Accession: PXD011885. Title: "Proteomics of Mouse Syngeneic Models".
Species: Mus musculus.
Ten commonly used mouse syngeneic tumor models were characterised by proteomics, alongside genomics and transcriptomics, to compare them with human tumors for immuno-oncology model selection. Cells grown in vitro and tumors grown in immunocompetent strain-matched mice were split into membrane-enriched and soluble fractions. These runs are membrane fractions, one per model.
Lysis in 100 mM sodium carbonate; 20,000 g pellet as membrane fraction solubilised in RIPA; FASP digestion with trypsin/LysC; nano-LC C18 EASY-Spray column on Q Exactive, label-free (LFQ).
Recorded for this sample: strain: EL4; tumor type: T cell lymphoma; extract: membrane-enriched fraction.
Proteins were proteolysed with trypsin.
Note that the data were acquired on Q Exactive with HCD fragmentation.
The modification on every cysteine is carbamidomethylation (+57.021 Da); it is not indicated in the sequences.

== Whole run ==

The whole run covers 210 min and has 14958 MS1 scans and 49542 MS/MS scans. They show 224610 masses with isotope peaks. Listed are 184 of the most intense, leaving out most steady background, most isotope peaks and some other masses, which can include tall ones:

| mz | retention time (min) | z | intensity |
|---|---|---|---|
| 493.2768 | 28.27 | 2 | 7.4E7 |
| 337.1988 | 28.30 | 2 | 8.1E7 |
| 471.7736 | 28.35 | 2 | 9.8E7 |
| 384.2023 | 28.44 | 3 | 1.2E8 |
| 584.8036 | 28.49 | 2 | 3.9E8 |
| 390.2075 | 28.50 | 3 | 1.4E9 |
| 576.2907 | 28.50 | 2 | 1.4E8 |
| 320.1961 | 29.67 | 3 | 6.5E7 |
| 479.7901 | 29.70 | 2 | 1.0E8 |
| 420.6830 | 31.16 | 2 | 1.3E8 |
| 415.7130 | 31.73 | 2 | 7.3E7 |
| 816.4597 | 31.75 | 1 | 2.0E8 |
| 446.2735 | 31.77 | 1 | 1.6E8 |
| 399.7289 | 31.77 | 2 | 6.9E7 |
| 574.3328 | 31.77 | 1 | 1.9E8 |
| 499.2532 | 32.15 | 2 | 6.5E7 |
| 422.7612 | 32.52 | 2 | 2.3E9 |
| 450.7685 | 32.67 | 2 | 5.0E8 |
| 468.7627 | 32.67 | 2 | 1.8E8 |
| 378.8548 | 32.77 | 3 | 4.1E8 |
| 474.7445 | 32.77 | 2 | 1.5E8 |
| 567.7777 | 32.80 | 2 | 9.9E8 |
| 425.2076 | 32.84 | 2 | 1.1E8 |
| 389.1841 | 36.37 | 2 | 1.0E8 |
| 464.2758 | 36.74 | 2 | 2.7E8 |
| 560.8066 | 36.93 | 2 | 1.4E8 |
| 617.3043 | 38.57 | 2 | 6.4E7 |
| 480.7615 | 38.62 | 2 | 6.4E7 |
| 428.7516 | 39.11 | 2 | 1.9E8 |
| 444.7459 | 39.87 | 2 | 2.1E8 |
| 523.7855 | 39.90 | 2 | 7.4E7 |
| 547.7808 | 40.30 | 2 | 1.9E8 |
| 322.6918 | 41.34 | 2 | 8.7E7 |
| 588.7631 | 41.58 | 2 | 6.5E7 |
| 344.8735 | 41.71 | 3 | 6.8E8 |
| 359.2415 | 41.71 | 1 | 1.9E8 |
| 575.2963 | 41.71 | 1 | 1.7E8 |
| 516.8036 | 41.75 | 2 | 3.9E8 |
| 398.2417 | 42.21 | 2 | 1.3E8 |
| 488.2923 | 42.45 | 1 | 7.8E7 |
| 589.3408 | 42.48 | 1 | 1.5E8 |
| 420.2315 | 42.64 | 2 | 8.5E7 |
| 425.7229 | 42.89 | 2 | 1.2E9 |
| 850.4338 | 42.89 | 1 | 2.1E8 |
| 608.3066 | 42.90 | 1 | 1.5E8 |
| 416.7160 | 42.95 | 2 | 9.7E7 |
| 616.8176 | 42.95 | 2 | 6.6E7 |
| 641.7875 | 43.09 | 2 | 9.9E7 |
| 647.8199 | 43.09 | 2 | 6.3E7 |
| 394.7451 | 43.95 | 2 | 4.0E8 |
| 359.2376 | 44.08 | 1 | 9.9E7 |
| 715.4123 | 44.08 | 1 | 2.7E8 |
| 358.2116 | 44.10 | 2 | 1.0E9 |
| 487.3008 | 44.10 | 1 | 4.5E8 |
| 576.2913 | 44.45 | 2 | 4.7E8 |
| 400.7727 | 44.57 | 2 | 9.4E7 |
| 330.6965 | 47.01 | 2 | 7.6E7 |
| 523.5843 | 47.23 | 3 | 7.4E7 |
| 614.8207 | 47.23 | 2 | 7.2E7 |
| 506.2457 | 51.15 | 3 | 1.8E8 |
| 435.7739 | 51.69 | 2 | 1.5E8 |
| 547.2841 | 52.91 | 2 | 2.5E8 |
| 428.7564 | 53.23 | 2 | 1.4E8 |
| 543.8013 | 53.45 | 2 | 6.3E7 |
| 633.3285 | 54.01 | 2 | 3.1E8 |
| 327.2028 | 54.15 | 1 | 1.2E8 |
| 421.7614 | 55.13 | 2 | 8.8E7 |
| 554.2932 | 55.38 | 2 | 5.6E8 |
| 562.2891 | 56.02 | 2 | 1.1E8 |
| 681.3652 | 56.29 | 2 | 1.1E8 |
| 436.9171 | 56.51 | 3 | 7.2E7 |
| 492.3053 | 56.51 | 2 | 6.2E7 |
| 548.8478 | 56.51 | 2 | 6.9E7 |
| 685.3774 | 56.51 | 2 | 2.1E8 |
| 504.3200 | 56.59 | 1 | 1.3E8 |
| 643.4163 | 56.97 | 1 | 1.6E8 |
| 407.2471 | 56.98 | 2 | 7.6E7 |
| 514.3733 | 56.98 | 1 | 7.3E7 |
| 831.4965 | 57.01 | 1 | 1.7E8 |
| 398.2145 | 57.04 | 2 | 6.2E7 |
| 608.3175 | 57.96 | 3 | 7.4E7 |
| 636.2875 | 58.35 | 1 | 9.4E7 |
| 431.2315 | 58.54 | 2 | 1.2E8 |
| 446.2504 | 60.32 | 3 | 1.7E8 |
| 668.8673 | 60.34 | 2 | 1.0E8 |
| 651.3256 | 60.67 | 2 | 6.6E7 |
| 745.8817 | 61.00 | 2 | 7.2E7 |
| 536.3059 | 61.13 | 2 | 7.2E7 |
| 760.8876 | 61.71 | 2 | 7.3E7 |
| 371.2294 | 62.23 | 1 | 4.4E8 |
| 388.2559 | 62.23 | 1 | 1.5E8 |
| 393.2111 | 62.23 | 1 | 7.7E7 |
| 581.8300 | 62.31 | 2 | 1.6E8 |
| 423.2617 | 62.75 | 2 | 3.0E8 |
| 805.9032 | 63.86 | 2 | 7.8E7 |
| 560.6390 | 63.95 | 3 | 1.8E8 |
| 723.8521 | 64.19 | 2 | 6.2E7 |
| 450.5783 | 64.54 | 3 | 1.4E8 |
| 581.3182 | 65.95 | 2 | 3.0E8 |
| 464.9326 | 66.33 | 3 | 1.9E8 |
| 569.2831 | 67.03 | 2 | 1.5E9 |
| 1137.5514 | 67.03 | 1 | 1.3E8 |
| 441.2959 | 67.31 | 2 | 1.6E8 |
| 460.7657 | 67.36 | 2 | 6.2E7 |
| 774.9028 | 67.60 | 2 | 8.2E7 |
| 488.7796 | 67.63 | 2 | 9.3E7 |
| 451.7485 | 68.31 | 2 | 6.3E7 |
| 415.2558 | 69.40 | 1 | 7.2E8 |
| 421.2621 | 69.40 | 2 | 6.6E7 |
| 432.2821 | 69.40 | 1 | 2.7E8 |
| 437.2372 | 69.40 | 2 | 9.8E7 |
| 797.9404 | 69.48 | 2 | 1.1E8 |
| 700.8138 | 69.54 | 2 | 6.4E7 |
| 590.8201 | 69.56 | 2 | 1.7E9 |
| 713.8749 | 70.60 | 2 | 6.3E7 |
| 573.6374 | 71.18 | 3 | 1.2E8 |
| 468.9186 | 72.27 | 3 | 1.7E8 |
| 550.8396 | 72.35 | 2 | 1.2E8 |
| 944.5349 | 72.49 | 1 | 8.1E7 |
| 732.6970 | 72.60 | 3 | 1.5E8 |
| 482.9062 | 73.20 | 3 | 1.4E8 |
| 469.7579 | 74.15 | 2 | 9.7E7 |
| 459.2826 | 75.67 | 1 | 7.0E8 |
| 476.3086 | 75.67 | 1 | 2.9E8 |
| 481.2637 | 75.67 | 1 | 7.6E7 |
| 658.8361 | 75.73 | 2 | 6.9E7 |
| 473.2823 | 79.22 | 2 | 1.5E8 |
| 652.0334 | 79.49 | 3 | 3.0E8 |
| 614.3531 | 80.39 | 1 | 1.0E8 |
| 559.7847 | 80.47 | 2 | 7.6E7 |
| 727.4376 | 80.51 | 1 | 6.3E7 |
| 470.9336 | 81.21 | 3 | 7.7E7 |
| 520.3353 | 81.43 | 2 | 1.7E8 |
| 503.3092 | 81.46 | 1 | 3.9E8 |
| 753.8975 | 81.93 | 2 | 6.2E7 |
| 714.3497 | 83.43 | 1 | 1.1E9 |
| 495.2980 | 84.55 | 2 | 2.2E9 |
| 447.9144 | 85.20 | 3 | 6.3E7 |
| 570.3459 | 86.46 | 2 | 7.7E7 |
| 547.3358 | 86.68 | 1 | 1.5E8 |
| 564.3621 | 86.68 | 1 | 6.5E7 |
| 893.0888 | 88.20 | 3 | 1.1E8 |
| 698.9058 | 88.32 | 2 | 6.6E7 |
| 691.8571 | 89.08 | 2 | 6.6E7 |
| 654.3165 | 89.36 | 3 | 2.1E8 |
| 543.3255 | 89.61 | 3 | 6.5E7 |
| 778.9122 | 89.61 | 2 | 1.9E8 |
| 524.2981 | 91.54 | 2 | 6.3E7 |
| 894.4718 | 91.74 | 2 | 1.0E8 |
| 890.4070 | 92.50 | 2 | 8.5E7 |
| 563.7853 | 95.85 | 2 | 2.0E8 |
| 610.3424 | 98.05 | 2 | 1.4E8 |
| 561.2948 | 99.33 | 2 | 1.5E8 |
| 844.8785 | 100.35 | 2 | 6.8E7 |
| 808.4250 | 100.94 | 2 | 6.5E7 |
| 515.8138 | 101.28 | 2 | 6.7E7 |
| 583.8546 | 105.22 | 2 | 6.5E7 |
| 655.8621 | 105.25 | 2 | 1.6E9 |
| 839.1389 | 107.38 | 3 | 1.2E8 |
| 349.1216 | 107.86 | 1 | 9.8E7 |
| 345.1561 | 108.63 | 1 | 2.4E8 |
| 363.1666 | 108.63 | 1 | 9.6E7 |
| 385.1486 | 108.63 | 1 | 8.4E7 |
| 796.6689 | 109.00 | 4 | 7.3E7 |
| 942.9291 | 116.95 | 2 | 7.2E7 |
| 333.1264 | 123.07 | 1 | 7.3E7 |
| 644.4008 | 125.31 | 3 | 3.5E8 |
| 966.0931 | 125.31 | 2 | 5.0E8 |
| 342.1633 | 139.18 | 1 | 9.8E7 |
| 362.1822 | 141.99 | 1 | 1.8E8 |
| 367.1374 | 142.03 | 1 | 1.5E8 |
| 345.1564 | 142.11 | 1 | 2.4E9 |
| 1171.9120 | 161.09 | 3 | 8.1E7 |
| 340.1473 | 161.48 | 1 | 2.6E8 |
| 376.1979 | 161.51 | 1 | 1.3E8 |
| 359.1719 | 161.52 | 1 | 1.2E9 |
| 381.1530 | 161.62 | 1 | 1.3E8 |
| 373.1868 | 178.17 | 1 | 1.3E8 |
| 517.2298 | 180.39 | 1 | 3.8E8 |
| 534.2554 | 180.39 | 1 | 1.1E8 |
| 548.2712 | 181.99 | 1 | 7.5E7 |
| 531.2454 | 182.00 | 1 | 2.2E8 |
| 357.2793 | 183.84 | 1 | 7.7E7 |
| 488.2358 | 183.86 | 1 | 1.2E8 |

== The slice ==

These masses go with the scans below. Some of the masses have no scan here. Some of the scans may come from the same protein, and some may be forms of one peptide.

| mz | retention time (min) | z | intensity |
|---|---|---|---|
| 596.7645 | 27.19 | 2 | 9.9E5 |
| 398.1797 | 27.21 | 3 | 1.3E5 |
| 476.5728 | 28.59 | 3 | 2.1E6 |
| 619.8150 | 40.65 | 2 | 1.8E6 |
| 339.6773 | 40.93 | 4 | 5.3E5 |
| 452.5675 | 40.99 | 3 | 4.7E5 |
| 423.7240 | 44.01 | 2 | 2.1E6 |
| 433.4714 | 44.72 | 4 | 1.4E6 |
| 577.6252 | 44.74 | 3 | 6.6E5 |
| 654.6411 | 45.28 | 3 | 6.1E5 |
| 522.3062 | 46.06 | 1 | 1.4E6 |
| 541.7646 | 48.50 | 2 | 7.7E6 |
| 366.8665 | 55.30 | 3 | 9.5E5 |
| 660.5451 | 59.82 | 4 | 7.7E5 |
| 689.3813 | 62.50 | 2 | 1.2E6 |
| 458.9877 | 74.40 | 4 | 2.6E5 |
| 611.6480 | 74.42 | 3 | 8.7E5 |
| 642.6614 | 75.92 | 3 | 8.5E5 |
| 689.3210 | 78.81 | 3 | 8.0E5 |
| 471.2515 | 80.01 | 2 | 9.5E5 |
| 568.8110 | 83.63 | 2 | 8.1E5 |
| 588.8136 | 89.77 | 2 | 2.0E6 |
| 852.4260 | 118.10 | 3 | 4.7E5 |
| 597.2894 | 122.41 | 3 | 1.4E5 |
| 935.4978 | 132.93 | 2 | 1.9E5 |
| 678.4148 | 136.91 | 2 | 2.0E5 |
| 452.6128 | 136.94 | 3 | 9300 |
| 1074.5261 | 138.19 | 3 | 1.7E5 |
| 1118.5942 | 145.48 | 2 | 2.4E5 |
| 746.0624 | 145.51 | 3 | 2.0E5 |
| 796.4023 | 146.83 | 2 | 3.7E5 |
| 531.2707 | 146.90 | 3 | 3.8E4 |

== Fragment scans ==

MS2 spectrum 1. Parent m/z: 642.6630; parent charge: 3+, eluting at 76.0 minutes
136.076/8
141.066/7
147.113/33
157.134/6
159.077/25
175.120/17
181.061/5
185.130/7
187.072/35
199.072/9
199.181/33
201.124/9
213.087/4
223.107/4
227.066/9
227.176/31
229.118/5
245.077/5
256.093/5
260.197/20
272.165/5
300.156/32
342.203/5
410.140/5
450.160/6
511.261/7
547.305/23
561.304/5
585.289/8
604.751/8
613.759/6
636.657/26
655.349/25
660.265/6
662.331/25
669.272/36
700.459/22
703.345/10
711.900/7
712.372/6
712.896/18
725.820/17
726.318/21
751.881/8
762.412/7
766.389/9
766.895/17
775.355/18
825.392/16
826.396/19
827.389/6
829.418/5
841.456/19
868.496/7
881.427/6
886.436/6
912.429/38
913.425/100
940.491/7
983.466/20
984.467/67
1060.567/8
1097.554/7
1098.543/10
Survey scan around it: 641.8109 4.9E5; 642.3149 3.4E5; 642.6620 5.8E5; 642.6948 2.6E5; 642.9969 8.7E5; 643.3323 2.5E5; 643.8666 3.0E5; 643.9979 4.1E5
Annotated peaks:
| m/z | ion |
|---|---|
| 136.076 | Imm-Y |
| 147.113 | y1 |
| 227.066 | b2-H2O |
| 245.077 | b2 |
| 260.197 | y2 |
| 342.203 | int. ELV |
| 561.304 | y15+++ |
| 604.751 | b11-H2O++ |
| 613.759 | b11++ |
| 636.657 | p-H2O+++ |
| 655.349 | y11++ |
| 669.272 | b12-H2O++ |
| 700.459 | y6 |
| 711.900 | y12++ |
| 725.820 | b13-H2O++ |
| 726.318 | b13-H2O++ isotope |
| 762.412 | y13++ |
| 775.355 | b14-H2O++ |
| 841.456 | y15++ |
| 881.427 | b16-H2O++ |
Possible peptides:
  EDGTTLHDGYHELVVLK | 90%
Source protein: Dedicator of cytokinesis protein 2 (Dock2, Q8C3J5)
Looks chimeric with: GELASYDMQLR (2+, m/z 641.81): y1 175.120, b2 187.072, b3 300.156, y4 547.305, y5 662.331, y6 825.392, y7 912.429, y8 983.466

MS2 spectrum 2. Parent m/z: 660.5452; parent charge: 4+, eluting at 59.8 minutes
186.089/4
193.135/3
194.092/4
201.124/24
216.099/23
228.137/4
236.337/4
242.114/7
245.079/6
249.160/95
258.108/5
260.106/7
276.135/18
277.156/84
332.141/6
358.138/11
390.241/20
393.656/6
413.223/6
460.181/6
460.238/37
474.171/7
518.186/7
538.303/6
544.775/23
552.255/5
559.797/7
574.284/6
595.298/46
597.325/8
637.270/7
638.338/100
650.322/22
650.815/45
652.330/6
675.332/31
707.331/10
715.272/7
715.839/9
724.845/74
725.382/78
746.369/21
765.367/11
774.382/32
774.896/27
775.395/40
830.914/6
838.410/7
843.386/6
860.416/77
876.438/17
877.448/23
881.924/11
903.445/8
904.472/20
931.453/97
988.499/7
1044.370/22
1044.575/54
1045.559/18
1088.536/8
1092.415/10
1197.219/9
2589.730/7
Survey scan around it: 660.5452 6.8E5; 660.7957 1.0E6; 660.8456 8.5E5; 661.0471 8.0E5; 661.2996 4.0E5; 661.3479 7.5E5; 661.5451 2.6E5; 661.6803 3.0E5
Annotated peaks:
| m/z | ion |
|---|---|
| 413.223 | y3 |
| 518.186 | b4 |
| 544.775 | y9++ |
| 595.298 | y10++ |
| 638.338 | y5 |
| 650.322 | y11-H2O++ |
| 650.815 | y11-NH3++ |
| 715.839 | y12-H2O++ |
| 724.845 | y12++ |
| 765.367 | y13-H2O++ |
| 774.382 | y13++ |
| 775.395 | y6 |
| 838.410 | y14++ |
| 881.924 | y15++ |
| 903.445 | y7 |
| 1088.536 | y9 |
| 1092.415 | b9 |
Possible peptides:
  WSDEQCASQVMQTGQQHPQTHR | 99%
Source protein: Dedicator of cytokinesis protein 2 (Dock2, Q8C3J5)

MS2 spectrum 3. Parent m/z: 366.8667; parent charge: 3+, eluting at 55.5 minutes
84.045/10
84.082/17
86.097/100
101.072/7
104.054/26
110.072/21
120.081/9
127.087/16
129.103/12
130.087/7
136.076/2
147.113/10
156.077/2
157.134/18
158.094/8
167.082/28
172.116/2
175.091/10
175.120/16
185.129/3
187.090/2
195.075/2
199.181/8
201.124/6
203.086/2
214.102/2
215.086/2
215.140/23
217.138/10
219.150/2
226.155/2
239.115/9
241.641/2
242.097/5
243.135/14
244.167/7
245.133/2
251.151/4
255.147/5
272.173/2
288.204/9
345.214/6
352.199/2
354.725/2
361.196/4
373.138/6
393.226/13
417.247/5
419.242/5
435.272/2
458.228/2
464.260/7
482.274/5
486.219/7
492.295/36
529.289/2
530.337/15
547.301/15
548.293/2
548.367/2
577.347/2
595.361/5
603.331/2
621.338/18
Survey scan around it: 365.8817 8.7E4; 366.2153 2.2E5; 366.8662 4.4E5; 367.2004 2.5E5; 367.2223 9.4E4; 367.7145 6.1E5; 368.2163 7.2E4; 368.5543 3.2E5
Annotated peaks:
| m/z | ion |
|---|---|
| 84.045 | Imm-Q-NH3 |
| 84.082 | Imm-K-NH3 |
| 86.097 | Imm-L/I |
| 101.072 | a1 |
| 104.054 | Imm-M |
| 110.072 | Imm-H |
| 129.103 | y1-H2O |
| 130.087 | y1-NH3 |
| 147.113 | y1 |
| 226.155 | y2-H2O |
| 241.641 | y4++ |
| 242.097 | b2-H2O |
| 244.167 | y2 |
| 345.214 | y3 |
| 352.199 | int. IHT |
| 354.725 | y6++ |
| 373.138 | b3-H2O |
| 464.260 | y4-H2O |
| 482.274 | y4 |
| 486.219 | b4-H2O |
| 577.347 | y5-H2O |
| 595.361 | y5 |
Possible peptides:
  QMMLIHTPK | 99%
Source protein: ATP synthase F(0) complex subunit a (Mtatp6, P00848)

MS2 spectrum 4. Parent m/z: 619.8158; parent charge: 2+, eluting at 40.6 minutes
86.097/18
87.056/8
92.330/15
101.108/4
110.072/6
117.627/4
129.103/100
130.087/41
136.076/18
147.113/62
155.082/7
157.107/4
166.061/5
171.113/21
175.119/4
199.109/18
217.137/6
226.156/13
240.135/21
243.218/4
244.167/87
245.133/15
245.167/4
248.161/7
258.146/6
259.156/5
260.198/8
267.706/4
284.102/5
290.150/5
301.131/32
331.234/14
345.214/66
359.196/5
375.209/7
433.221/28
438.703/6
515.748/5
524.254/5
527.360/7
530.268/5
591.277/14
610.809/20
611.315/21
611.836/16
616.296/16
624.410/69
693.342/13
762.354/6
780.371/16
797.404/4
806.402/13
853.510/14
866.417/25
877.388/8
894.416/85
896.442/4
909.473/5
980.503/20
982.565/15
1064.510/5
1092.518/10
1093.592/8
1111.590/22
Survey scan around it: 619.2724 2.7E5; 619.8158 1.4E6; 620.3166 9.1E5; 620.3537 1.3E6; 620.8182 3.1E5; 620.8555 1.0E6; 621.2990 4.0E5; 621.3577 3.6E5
Annotated peaks:
| m/z | ion |
|---|---|
| 87.056 | Imm-N |
| 101.108 | Imm-K |
| 129.103 | y1-H2O |
| 130.087 | y1-NH3 |
| 136.076 | Imm-Y |
| 147.113 | y1 |
| 248.161 | y2 |
| 345.214 | y3 |
| 433.221 | b3 |
| 438.703 | b7-H2O++ |
| 530.268 | b4 |
| 610.809 | p-H2O++ |
| 611.315 | p-H2O++ isotope |
| 693.342 | b5 |
| 762.354 | b6-H2O |
| 780.371 | b6 |
| 806.402 | y7 |
| 866.417 | a7 |
| 877.388 | b7-NH3 |
| 894.416 | b7 |
| 1064.510 | y9-H2O |
| 1092.518 | b9 |
Possible peptides:
  RFEPYSNPTK | 99%
Source protein: Heterogeneous nuclear ribonucleoprotein M (Hnrnpm, Q9D0E1)

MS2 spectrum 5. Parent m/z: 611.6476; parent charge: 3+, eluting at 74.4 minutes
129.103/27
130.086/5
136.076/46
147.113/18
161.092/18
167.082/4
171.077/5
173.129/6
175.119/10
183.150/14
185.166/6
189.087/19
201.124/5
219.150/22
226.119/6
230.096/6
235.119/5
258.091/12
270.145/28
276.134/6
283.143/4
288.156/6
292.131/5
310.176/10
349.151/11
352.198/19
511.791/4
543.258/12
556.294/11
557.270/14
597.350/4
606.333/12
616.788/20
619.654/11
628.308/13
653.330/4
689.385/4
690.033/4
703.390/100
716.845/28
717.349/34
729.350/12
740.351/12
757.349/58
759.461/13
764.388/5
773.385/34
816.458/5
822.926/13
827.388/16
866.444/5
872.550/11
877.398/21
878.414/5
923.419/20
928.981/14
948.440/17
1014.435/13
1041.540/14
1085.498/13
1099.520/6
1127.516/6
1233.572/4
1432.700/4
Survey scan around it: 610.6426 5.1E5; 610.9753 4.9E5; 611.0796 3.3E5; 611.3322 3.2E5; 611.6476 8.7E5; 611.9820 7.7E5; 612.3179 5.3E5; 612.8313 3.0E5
Annotated peaks:
| m/z | ion |
|---|---|
| 129.103 | y1-H2O |
| 130.086 | y1-NH3 |
| 136.076 | Imm-Y |
| 147.113 | y1 |
| 161.092 | a2 |
| 171.077 | b2-H2O |
| 189.087 | b2 |
| 270.145 | b3-H2O |
| 288.156 | b3 |
| 310.176 | y2 |
| 543.258 | y9++ |
| 616.788 | y10++ |
| 716.845 | y12++ |
| 717.349 | y12++ isotope |
| 740.351 | y6 |
| 764.388 | y13-H2O++ |
| 773.385 | y13++ |
| 822.926 | y14++ |
| 866.444 | y15++ |
| 877.398 | y7 |
| 948.440 | y8 |
| 1085.498 | y9 |
| 1432.700 | y12 |
Possible peptides:
  TSVISLFHAHEEATYK | 99%
Source protein: Dedicator of cytokinesis protein 2 (Dock2, Q8C3J5)

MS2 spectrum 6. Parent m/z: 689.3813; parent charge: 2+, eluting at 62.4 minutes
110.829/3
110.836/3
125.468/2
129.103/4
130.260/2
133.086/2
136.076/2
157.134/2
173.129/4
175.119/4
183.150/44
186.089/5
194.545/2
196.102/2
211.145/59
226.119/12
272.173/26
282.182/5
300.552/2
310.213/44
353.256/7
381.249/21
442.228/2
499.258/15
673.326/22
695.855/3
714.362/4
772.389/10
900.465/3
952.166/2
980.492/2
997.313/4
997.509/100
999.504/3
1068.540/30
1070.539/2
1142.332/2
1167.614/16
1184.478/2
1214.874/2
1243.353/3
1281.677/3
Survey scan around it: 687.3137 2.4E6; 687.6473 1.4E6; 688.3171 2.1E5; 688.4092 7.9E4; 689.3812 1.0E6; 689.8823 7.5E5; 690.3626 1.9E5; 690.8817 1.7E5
Annotated peaks:
| m/z | ion |
|---|---|
| 175.119 | y1 |
| 183.150 | a2 |
| 211.145 | b2 |
| 226.119 | int. PQ |
| 272.173 | y2 |
| 310.213 | b3 |
| 353.256 | a4 |
| 381.249 | b4 |
| 499.258 | y10++ |
| 673.326 | y7 |
| 772.389 | y8 |
| 997.509 | y10 |
| 1068.540 | y11 |
| 1167.614 | y12 |
Possible peptides:
  PLVAPQVGGGTEPR | 99%
Source protein: Monocarboxylate transporter 4 (Slc16a3, P57787)

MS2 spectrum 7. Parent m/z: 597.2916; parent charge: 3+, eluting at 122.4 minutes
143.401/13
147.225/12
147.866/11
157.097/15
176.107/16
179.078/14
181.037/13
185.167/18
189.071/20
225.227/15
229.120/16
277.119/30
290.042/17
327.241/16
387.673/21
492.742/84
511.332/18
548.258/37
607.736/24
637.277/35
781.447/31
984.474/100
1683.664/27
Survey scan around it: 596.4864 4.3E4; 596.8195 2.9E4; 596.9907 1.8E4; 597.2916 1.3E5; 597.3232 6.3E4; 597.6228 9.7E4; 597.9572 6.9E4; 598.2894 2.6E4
Annotated peaks:
| m/z | ion |
|---|---|
| 189.071 | b2 |
| 229.120 | int. EV |
| 277.119 | int. FE |
| 387.673 | y6++ |
| 492.742 | y8++ |
| 548.258 | y9-H2O++ |
| 637.277 | y5 |
| 984.474 | y8 |
Possible peptides:
  GMFEVLEPLHAMMER | 90%
Source protein: Serine/threonine-protein kinase mTOR (Mtor, Q9JLN9)

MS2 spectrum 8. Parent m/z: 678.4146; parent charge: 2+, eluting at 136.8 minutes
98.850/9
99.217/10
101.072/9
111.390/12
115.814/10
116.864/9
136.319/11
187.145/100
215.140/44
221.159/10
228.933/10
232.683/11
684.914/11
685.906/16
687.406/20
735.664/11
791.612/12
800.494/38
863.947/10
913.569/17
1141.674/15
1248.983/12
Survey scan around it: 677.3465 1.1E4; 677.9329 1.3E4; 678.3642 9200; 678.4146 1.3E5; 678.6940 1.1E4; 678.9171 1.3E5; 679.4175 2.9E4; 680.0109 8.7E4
Annotated peaks:
| m/z | ion |
|---|---|
| 187.145 | a2 |
| 215.140 | b2 |
| 687.406 | y7 |
| 800.494 | y8 |
| 913.569 | y9 |
| 1141.674 | y11 |
Possible peptides:
  TLLDILADGAILK | 90%
Source protein: Exonuclease 3'-5' domain-containing protein 2 (Exd2, Q8VEG4)

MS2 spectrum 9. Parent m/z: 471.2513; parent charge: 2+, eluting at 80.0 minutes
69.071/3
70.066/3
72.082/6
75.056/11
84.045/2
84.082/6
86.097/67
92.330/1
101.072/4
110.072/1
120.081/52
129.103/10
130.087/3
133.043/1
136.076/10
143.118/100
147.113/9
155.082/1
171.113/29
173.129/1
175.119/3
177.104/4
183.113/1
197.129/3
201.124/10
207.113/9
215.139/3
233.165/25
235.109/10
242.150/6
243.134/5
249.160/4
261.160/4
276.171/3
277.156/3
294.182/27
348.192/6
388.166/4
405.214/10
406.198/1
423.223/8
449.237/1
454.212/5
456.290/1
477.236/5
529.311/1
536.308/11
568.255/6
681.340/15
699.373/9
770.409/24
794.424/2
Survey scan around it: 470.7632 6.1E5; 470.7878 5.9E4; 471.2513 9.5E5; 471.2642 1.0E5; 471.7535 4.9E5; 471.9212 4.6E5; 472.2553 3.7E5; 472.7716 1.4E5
Annotated peaks:
| m/z | ion |
|---|---|
| 84.082 | Imm-K-NH3 |
| 86.097 | Imm-L/I |
| 120.081 | Imm-F |
| 129.103 | y1-H2O |
| 130.087 | y1-NH3 |
| 133.043 | Imm-C(cam) |
| 147.113 | y1 |
| 233.165 | a2 |
| 261.160 | b2 |
| 276.171 | y2-H2O |
| 277.156 | y2-NH3 |
| 294.182 | y2 |
| 388.166 | int. INC |
| 454.212 | y3 |
| 568.255 | y4 |
| 681.340 | y5 |
| 794.424 | y6 |
Possible peptides:
  FIINCFK | 99%
Source protein: Motile sperm domain-containing protein 2 (Mospd2, Q9CWP6)
Looks chimeric with: GIAYIEFK (2+, m/z 470.76): b2 171.113, b3 242.150, b4 405.214, y3 423.223, y4 536.308, y5 699.373, y6 770.409

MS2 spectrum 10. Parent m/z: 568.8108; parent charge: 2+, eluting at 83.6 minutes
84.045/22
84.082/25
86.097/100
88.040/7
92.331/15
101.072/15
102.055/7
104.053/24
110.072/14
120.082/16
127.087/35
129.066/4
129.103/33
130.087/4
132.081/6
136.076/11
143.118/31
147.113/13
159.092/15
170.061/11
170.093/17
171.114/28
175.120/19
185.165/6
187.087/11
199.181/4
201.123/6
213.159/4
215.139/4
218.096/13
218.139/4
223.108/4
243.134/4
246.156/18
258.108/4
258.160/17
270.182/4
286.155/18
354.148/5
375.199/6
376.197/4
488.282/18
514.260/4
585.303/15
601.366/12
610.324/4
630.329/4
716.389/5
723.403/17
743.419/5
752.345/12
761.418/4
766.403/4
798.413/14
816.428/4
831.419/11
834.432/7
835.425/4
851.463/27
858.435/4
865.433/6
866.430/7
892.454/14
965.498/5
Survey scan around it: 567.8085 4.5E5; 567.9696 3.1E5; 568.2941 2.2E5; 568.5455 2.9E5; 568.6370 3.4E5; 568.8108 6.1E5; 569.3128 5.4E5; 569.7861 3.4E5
Annotated peaks:
| m/z | ion |
|---|---|
| 84.045 | Imm-Q-NH3 |
| 84.082 | Imm-K-NH3 |
| 86.097 | Imm-L/I |
| 101.072 | Imm-Q |
| 120.082 | Imm-F |
| 129.103 | y1-H2O |
| 130.087 | y1-NH3 |
| 147.113 | y1 |
| 159.092 | Imm-W |
| 258.160 | a2 |
| 286.155 | b2 |
| 610.324 | y5 |
| 723.403 | y6 |
| 834.432 | y7-NH3 |
| 851.463 | y7 |
Possible peptides:
  VWQINTTFK | 70%
Source protein: tRNA (guanine(6)-N(2))-methyltransferase THUMP3 (Thumpd3, P97770), if the peptide is right

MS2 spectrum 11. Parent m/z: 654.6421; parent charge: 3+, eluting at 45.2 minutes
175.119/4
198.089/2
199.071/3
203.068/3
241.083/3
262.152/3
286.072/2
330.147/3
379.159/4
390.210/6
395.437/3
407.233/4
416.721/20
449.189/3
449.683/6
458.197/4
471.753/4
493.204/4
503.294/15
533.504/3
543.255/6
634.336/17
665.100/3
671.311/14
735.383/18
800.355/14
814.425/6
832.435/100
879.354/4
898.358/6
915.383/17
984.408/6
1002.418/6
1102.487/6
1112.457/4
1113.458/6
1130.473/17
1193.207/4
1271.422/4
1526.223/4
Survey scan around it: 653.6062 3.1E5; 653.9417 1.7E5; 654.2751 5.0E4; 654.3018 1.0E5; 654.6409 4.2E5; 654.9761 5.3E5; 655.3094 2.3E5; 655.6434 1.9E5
Annotated peaks:
| m/z | ion |
|---|---|
| 175.119 | y1 |
| 203.068 | int. DS |
| 262.152 | y2 |
| 330.147 | int. PTM |
| 390.210 | y3 |
| 416.721 | y7++ |
| 449.189 | b7-H2O++ |
| 449.683 | b7-NH3++ |
| 458.197 | b7++ |
| 503.294 | y4 |
| 543.255 | b4 |
| 634.336 | y5 |
| 671.311 | b5 |
| 735.383 | y6 |
| 800.355 | b6 |
| 814.425 | y7-H2O |
| 832.435 | y7 |
| 898.358 | b7-NH3 |
| 915.383 | b7 |
| 984.408 | b8-H2O |
| 1002.418 | b8 |
| 1112.457 | b9-H2O |
| 1130.473 | b9 |
Possible peptides:
  QREEQEDSQPTMLQSR | 99%
Source protein: Serine/threonine-protein kinase VRK2 (Vrk2, Q8BN21)

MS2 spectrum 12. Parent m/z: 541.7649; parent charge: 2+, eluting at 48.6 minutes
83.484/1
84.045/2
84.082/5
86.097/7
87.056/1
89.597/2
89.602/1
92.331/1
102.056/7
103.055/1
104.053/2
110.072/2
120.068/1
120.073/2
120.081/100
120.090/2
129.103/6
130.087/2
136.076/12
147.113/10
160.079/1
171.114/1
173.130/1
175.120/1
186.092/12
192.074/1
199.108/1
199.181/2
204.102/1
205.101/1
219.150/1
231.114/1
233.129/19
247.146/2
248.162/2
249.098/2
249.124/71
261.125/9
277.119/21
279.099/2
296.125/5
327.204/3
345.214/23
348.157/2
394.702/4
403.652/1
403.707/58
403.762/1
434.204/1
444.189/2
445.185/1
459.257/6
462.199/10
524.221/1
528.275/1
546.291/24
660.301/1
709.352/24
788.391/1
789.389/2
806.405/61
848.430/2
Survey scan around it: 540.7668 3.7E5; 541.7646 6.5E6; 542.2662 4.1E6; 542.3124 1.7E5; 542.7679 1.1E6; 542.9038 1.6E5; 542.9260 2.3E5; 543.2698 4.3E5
Compared with scan 4, the neutral mass is about 156.10 Da lighter. The peaks in common include scan 4's y1, y2, y3 and y7. Shifted by that mass: that scan's b3 to 277.119 (b2 here).
Annotated peaks:
| m/z | ion |
|---|---|
| 84.045 | Imm-E-H2O |
| 84.082 | Imm-K-NH3 |
| 87.056 | Imm-N |
| 102.056 | Imm-E |
| 120.081 | Imm-F |
| 129.103 | y1-H2O |
| 130.087 | y1-NH3 |
| 136.076 | Imm-Y |
| 147.113 | y1 |
| 171.114 | int. PT-CO |
| 199.108 | int. PT |
| 233.129 | int. PY-CO |
| 248.162 | y2 |
| 249.124 | a2 |
| 261.125 | int. PY |
| 277.119 | b2 |
| 327.204 | y3-H2O |
| 345.214 | y3 |
| 348.157 | int. PYS |
| 394.702 | y7-H2O++ |
| 403.707 | y7++ |
| 459.257 | y4 |
| 462.199 | int. PYSN |
| 528.275 | y5-H2O |
| 546.291 | y5 |
| 660.301 | int. PYSNPT |
| 709.352 | y6 |
| 788.391 | y7-H2O |
| 806.405 | y7 |
Possible peptides:
  FEPYSNPTK | 99%
Source protein: Heterogeneous nuclear ribonucleoprotein M (Hnrnpm, Q9D0E1)

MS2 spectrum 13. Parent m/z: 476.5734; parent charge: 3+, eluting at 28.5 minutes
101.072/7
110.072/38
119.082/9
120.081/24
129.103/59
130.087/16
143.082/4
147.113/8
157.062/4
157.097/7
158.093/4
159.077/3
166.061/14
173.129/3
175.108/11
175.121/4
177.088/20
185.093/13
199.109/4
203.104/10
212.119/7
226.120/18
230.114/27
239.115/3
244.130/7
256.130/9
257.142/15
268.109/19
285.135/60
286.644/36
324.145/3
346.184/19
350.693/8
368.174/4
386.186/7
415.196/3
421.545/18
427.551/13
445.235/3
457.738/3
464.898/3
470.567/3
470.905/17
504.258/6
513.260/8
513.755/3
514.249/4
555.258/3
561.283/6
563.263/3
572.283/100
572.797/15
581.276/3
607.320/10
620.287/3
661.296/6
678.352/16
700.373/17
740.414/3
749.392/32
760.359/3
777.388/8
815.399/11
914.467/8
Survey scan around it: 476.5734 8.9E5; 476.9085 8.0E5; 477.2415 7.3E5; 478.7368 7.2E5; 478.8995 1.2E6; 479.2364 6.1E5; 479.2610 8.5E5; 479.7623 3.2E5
Annotated peaks:
| m/z | ion |
|---|---|
| 101.072 | Imm-Q |
| 110.072 | Imm-H |
| 120.081 | Imm-F |
| 158.093 | y1-NH3 |
| 175.121 | y1 |
| 230.114 | int. TQ |
| 239.115 | int. HT |
| 244.130 | int. DK |
| 257.142 | a2 |
| 285.135 | b2 |
| 286.644 | y5++ |
| 346.184 | y3 |
| 350.693 | y6++ |
| 368.174 | b3-H2O |
| 386.186 | b3 |
| 427.551 | y11+++ |
| 457.738 | y8++ |
| 470.567 | p-H2O+++ |
| 470.905 | p-NH3+++ |
| 513.260 | y9-NH3++ |
| 514.249 | b4 |
| 555.258 | y5-NH3 |
| 572.283 | y5 |
| 700.373 | y6 |
| 815.399 | y7 |
| 914.467 | y8 |
Possible peptides:
  FHTQVDKPENGR | 99%
Source protein: Transmembrane protein 70, mitochondrial (Tmem70, Q921N7)

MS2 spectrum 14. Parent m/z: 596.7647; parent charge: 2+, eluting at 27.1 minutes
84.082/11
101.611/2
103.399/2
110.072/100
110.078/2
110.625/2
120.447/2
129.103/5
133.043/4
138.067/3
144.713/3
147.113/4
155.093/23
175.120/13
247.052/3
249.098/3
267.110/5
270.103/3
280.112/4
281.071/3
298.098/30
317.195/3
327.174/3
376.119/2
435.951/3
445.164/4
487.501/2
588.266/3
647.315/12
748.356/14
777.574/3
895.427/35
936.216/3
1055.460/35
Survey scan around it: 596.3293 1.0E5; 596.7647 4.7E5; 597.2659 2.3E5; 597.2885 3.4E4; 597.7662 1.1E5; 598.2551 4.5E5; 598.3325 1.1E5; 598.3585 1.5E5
Annotated peaks:
| m/z | ion |
|---|---|
| 110.072 | Imm-H |
| 133.043 | Imm-C(cam) |
| 175.120 | y1 |
| 270.103 | a2 |
| 298.098 | b2 |
| 317.195 | y3 |
| 445.164 | b3 |
| 647.315 | y6 |
| 748.356 | y7 |
| 895.427 | y8 |
| 1055.460 | y9 |
Possible peptides:
  HCFTSNEAAR | 99%
Source protein: tRNA (guanine(6)-N(2))-methyltransferase THUMP3 (Thumpd3, P97770)

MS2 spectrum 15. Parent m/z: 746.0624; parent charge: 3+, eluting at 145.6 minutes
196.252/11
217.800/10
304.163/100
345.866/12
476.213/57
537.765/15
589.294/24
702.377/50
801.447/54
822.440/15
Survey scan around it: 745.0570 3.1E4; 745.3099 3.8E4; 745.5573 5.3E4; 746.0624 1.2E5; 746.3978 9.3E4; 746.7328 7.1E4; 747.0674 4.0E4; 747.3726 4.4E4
Annotated peaks:
| m/z | ion |
|---|---|
| 304.163 | y2 |
| 476.213 | y4 |
| 589.294 | y5 |
| 702.377 | y6 |
| 801.447 | y7 |
| 822.440 | y15++ |
Possible peptides:
  FGLFGAPPLSEGYVVLLGDER | 90%
Source protein: Glyco-gag polyprotein (A0A7S8ZXA0)

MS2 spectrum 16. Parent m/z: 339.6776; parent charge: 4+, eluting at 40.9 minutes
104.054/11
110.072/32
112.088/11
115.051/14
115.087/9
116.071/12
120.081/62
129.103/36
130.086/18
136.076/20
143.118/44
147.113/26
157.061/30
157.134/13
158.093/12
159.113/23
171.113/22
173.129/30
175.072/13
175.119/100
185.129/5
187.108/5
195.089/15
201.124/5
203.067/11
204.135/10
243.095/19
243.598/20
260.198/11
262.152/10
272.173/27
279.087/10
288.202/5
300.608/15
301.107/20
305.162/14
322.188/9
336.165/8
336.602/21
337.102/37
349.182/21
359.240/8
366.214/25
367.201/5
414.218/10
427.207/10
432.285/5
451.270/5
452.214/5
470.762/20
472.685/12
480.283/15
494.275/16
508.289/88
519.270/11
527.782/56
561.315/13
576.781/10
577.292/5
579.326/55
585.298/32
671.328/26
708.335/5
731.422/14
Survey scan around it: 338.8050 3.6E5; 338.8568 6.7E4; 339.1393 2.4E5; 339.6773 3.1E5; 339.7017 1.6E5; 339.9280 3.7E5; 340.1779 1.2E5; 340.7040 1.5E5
Annotated peaks:
| m/z | ion |
|---|---|
| 110.072 | Imm-H |
| 112.088 | Imm-R-NH3 |
| 120.081 | Imm-F |
| 158.093 | y1-NH3 |
| 159.113 | a2 |
| 175.119 | y1 |
| 187.108 | b2 |
| 336.165 | y5++ |
| 414.218 | y6++ |
| 427.207 | y3 |
| 470.762 | y7++ |
| 519.270 | y8-NH3++ |
| 527.782 | y8++ |
| 576.781 | y9-NH3++ |
| 585.298 | y9++ |
| 671.328 | y5 |
Possible peptides:
  VSDNLRPFHDR | 99%
Source protein: Dedicator of cytokinesis protein 2 (Dock2, Q8C3J5)

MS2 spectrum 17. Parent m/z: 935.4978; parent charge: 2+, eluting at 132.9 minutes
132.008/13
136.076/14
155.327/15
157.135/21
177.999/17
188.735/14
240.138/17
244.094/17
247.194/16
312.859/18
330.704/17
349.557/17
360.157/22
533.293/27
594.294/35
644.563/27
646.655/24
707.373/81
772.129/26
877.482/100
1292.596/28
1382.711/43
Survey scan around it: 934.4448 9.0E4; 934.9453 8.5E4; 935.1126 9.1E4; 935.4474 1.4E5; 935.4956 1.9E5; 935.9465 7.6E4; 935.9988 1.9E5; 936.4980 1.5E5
Annotated peaks:
| m/z | ion |
|---|---|
| 136.076 | Imm-Y |
| 157.135 | a2 |
| 594.294 | y5 |
| 707.373 | y6 |
| 877.482 | y8 |
| 1382.711 | y12 |
Possible peptides:
  ALFGVYDNIGILGNFEK | 90%
Source protein: Large ribosomal subunit protein mL51 (Mrpl51, Q9CPY1)

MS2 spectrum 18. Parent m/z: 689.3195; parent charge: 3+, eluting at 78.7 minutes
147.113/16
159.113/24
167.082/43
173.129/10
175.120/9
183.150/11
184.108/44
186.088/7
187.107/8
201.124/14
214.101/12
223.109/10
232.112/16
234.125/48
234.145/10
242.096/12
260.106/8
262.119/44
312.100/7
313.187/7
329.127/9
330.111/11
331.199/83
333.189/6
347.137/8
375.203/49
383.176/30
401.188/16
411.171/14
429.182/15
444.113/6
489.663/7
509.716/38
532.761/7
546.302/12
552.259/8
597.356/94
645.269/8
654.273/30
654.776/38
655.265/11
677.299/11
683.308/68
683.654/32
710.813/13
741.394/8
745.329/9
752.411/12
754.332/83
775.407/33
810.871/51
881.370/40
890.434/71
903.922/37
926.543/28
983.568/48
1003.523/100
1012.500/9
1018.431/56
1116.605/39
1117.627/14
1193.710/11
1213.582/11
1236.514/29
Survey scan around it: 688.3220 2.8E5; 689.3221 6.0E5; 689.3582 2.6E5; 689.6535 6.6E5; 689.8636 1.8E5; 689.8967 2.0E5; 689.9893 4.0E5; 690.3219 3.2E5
Annotated peaks:
| m/z | ion |
|---|---|
| 147.113 | y1 |
| 159.113 | int. SV-CO |
| 173.129 | int. IS-CO |
| 187.107 | int. SV |
| 201.124 | int. IS |
| 232.112 | a2 |
| 234.145 | y2 |
| 242.096 | b2-H2O |
| 260.106 | b2 |
| 313.187 | y3-H2O |
| 329.127 | b3-H2O |
| 330.111 | b3-NH3 |
| 331.199 | y3 |
| 347.137 | b3 |
| 429.182 | b4-NH3 |
| 509.716 | y9++ |
| 645.269 | y12-H2O++ |
| 654.273 | y12++ |
| 654.776 | y12++ isotope |
| 683.308 | p-H2O+++ |
| 710.813 | y13++ |
| 741.394 | b7-H2O |
| 745.329 | y14-H2O++ |
| 754.332 | y14++ |
| 810.871 | y15++ |
| 881.370 | y8 |
| 903.922 | y17++ |
| 1018.431 | y9 |
| 1236.514 | y11 |
Possible peptides:
  QMSVISLASMHSDCSTPSK | 99%
Source protein: Dedicator of cytokinesis protein 2 (Dock2, Q8C3J5)

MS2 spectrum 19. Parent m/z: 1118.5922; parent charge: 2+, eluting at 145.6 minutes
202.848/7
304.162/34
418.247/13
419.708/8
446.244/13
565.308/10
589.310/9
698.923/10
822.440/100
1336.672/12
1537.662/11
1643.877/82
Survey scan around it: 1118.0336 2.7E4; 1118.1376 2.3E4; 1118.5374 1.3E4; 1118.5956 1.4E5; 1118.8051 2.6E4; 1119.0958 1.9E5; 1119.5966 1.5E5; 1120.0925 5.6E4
Annotated peaks:
| m/z | ion |
|---|---|
| 304.162 | y2 |
| 822.440 | y15++ |
| 1336.672 | b13 |
| 1643.877 | y15 |
Possible peptides:
  FGLFGAPPLSEGYVVLLGDER | 60%
Source protein: Glyco-gag polyprotein (A0A7S8ZXA0), if the peptide is right

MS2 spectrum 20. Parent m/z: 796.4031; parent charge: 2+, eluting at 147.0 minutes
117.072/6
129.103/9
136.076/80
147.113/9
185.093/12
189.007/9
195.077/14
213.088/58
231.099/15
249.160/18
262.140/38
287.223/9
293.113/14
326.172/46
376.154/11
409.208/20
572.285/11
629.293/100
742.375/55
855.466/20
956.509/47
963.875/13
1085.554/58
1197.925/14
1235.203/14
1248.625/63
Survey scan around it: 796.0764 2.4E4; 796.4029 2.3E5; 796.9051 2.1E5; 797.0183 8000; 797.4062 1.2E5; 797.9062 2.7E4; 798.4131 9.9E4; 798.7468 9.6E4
Annotated peaks:
| m/z | ion |
|---|---|
| 129.103 | y1-H2O |
| 136.076 | Imm-Y |
| 147.113 | y1 |
| 213.088 | b2-H2O |
| 231.099 | b2 |
| 262.140 | y2 |
| 293.113 | int. YE |
| 326.172 | b3-H2O |
| 409.208 | y3 |
| 629.293 | y5 |
| 742.375 | y6 |
| 855.466 | y7 |
| 956.509 | y8 |
| 1085.554 | y9 |
| 1248.625 | y10 |
Possible peptides:
  ETLYETIIGYFDK | 99%
Source protein: Dedicator of cytokinesis protein 2 (Dock2, Q8C3J5)

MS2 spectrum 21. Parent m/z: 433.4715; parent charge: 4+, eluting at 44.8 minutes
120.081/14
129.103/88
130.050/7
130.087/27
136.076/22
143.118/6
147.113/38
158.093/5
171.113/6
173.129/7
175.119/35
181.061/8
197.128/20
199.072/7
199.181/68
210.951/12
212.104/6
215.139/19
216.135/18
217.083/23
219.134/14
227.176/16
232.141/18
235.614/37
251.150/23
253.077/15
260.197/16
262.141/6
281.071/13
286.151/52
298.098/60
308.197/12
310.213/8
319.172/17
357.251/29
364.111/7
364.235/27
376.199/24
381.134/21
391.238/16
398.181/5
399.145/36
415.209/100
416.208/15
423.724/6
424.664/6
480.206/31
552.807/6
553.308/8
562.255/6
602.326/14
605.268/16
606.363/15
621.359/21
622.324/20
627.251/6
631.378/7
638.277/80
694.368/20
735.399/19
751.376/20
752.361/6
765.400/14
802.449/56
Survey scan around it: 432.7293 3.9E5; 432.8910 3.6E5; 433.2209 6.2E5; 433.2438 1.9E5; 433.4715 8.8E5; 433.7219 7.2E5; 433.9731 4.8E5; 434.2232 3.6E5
Annotated peaks:
| m/z | ion |
|---|---|
| 129.103 | y1-H2O |
| 130.087 | y1-NH3 |
| 147.113 | y1 |
| 260.197 | y2 |
| 298.098 | b2 |
| 381.134 | b3-H2O |
| 391.238 | y3 |
| 399.145 | b3 |
| 480.206 | b4-H2O |
| 552.807 | y10++ |
| 553.308 | y10++ isotope |
| 605.268 | b11-H2O++ |
| 627.251 | b5 |
| 802.449 | y7 |
Possible peptides:
  CHTVESSKPNSLMLK | 99%
Source protein: Motile sperm domain-containing protein 2 (Mospd2, Q9CWP6)

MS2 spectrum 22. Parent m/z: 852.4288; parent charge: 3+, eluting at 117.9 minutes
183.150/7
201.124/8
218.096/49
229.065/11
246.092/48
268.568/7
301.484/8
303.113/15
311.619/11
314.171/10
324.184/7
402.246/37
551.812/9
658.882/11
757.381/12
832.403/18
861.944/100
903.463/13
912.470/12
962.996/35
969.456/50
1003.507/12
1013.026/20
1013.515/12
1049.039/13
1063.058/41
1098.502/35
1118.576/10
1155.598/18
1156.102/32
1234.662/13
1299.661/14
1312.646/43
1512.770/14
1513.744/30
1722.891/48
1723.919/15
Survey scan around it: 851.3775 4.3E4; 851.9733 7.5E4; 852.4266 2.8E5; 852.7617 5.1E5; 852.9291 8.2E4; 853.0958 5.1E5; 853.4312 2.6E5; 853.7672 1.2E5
Annotated peaks:
| m/z | ion |
|---|---|
| 201.124 | int. TV |
| 218.096 | a2 |
| 229.065 | b2-NH3 |
| 246.092 | b2 |
| 303.113 | b3 |
| 402.246 | y3 |
| 832.403 | y6 |
| 861.944 | y14++ |
| 903.463 | y15-H2O++ |
| 912.470 | y15++ |
| 962.996 | y16++ |
| 969.456 | y7 |
| 1063.058 | y18++ |
| 1098.502 | y8 |
| 1118.576 | y19-NH3++ |
| 1155.598 | y20++ |
| 1156.102 | y20++ isotope |
| 1312.646 | y10 |
| 1512.770 | y12 |
| 1722.891 | y14 |
Possible peptides:
  NMGQTVTTPLSLTLEHWEDVQR | 99%
Source protein: Glyco-gag polyprotein (A0A7S8ZXA0)

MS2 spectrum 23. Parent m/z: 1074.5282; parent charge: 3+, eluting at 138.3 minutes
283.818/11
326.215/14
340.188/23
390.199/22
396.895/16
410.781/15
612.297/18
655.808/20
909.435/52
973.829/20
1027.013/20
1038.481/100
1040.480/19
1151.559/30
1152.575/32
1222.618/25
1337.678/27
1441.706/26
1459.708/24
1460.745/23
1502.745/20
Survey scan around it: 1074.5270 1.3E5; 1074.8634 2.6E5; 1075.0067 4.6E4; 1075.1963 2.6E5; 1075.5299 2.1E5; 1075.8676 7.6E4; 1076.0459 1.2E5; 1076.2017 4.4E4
Annotated peaks:
| m/z | ion |
|---|---|
| 340.188 | int. PLE |
| 390.199 | y3 |
| 909.435 | y8 |
| 1038.481 | y9 |
| 1151.559 | y10 |
| 1441.706 | b12-H2O |
| 1459.708 | b12 |
Possible peptides:
  WFEVVHMSQTTISPLENAIETMSTVNEK | 60%
Source protein: Dedicator of cytokinesis protein 2 (Dock2, Q8C3J5), if the peptide is right

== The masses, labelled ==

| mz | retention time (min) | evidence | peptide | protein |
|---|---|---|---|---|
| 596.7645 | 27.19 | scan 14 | HCFTSNEAAR | Thumpd3 |
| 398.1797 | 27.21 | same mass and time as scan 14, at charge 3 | HCFTSNEAAR | Thumpd3 |
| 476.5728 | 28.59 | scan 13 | FHTQVDKPENGR | Tmem70 |
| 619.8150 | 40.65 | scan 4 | RFEPYSNPTK | Hnrnpm |
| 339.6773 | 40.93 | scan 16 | VSDNLRPFHDR | Dock2 |
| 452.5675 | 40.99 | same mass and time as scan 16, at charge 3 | VSDNLRPFHDR | Dock2 |
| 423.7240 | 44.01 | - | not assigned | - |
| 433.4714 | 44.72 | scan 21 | CHTVESSKPNSLMLK | Mospd2 |
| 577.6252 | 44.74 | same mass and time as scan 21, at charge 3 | CHTVESSKPNSLMLK | Mospd2 |
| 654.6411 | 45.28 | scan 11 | QREEQEDSQPTMLQSR | Vrk2 |
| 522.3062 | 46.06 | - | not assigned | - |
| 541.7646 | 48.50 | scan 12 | FEPYSNPTK | Hnrnpm |
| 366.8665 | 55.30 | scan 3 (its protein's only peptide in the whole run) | QMMLIHTPK | Mtatp6 (rests on one peptide) |
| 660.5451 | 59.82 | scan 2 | WSDEQCASQVMQTGQQHPQTHR | Dock2 |
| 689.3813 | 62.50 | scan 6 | PLVAPQVGGGTEPR | Slc16a3 |
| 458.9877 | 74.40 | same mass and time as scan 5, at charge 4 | TSVISLFHAHEEATYK | Dock2 |
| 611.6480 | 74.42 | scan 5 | TSVISLFHAHEEATYK | Dock2 |
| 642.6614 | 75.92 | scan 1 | EDGTTLHDGYHELVVLK | Dock2 |
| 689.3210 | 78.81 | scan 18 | QMSVISLASMHSDCSTPSK | Dock2 |
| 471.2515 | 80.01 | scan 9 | FIINCFK | Mospd2 |
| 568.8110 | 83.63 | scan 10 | VWQINTTFK (uncertain) | Thumpd3, if the peptide is right |
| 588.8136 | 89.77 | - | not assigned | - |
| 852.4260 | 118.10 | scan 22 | NMGQTVTTPLSLTLEHWEDVQR | Glyco-gag polyprotein (A0A7S8ZXA0) |
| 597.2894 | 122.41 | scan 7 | GMFEVLEPLHAMMER | Mtor |
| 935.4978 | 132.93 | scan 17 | ALFGVYDNIGILGNFEK | Mrpl51 |
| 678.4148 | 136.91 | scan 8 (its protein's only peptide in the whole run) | TLLDILADGAILK | Exd2 (rests on one peptide) |
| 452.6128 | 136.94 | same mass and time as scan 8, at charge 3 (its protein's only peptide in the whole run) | TLLDILADGAILK | Exd2 (rests on one peptide) |
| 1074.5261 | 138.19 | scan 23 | WFEVVHMSQTTISPLENAIETMSTVNEK (uncertain) | Dock2, if the peptide is right |
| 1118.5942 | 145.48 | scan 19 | FGLFGAPPLSEGYVVLLGDER (uncertain) | Glyco-gag polyprotein (A0A7S8ZXA0), if the peptide is right |
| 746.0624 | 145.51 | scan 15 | FGLFGAPPLSEGYVVLLGDER | Glyco-gag polyprotein (A0A7S8ZXA0) |
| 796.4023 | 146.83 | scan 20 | ETLYETIIGYFDK | Dock2 |
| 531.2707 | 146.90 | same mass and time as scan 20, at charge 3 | ETLYETIIGYFDK | Dock2 |

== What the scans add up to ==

- Scans 1, 2, 5, 16, 18 and 20: 6 peptides of Dedicator of cytokinesis protein 2 (Dock2, Q8C3J5). These scans cover residues 178-193, 537-553, 1252-1273, 1277-1289, 1590-1600 and 1641-1659 of its 1828 residues. Scan 23 may belong here too.
- Scans 4 and 12: 2 peptides of Heterogeneous nuclear ribonucleoprotein M (Hnrnpm, Q9D0E1). These scans cover residues 59-68 of its 729 residues.
- Scans 9 and 21: 2 peptides of Motile sperm domain-containing protein 2 (Mospd2, Q9CWP6). These scans cover residues 166-172 and 442-456 of its 518 residues.
- Scans 15 and 22: 2 peptides of Glyco-gag polyprotein (A0A7S8ZXA0). These scans cover residues 24-44 and 88-109 of its 625 residues. Scan 19 may belong here too.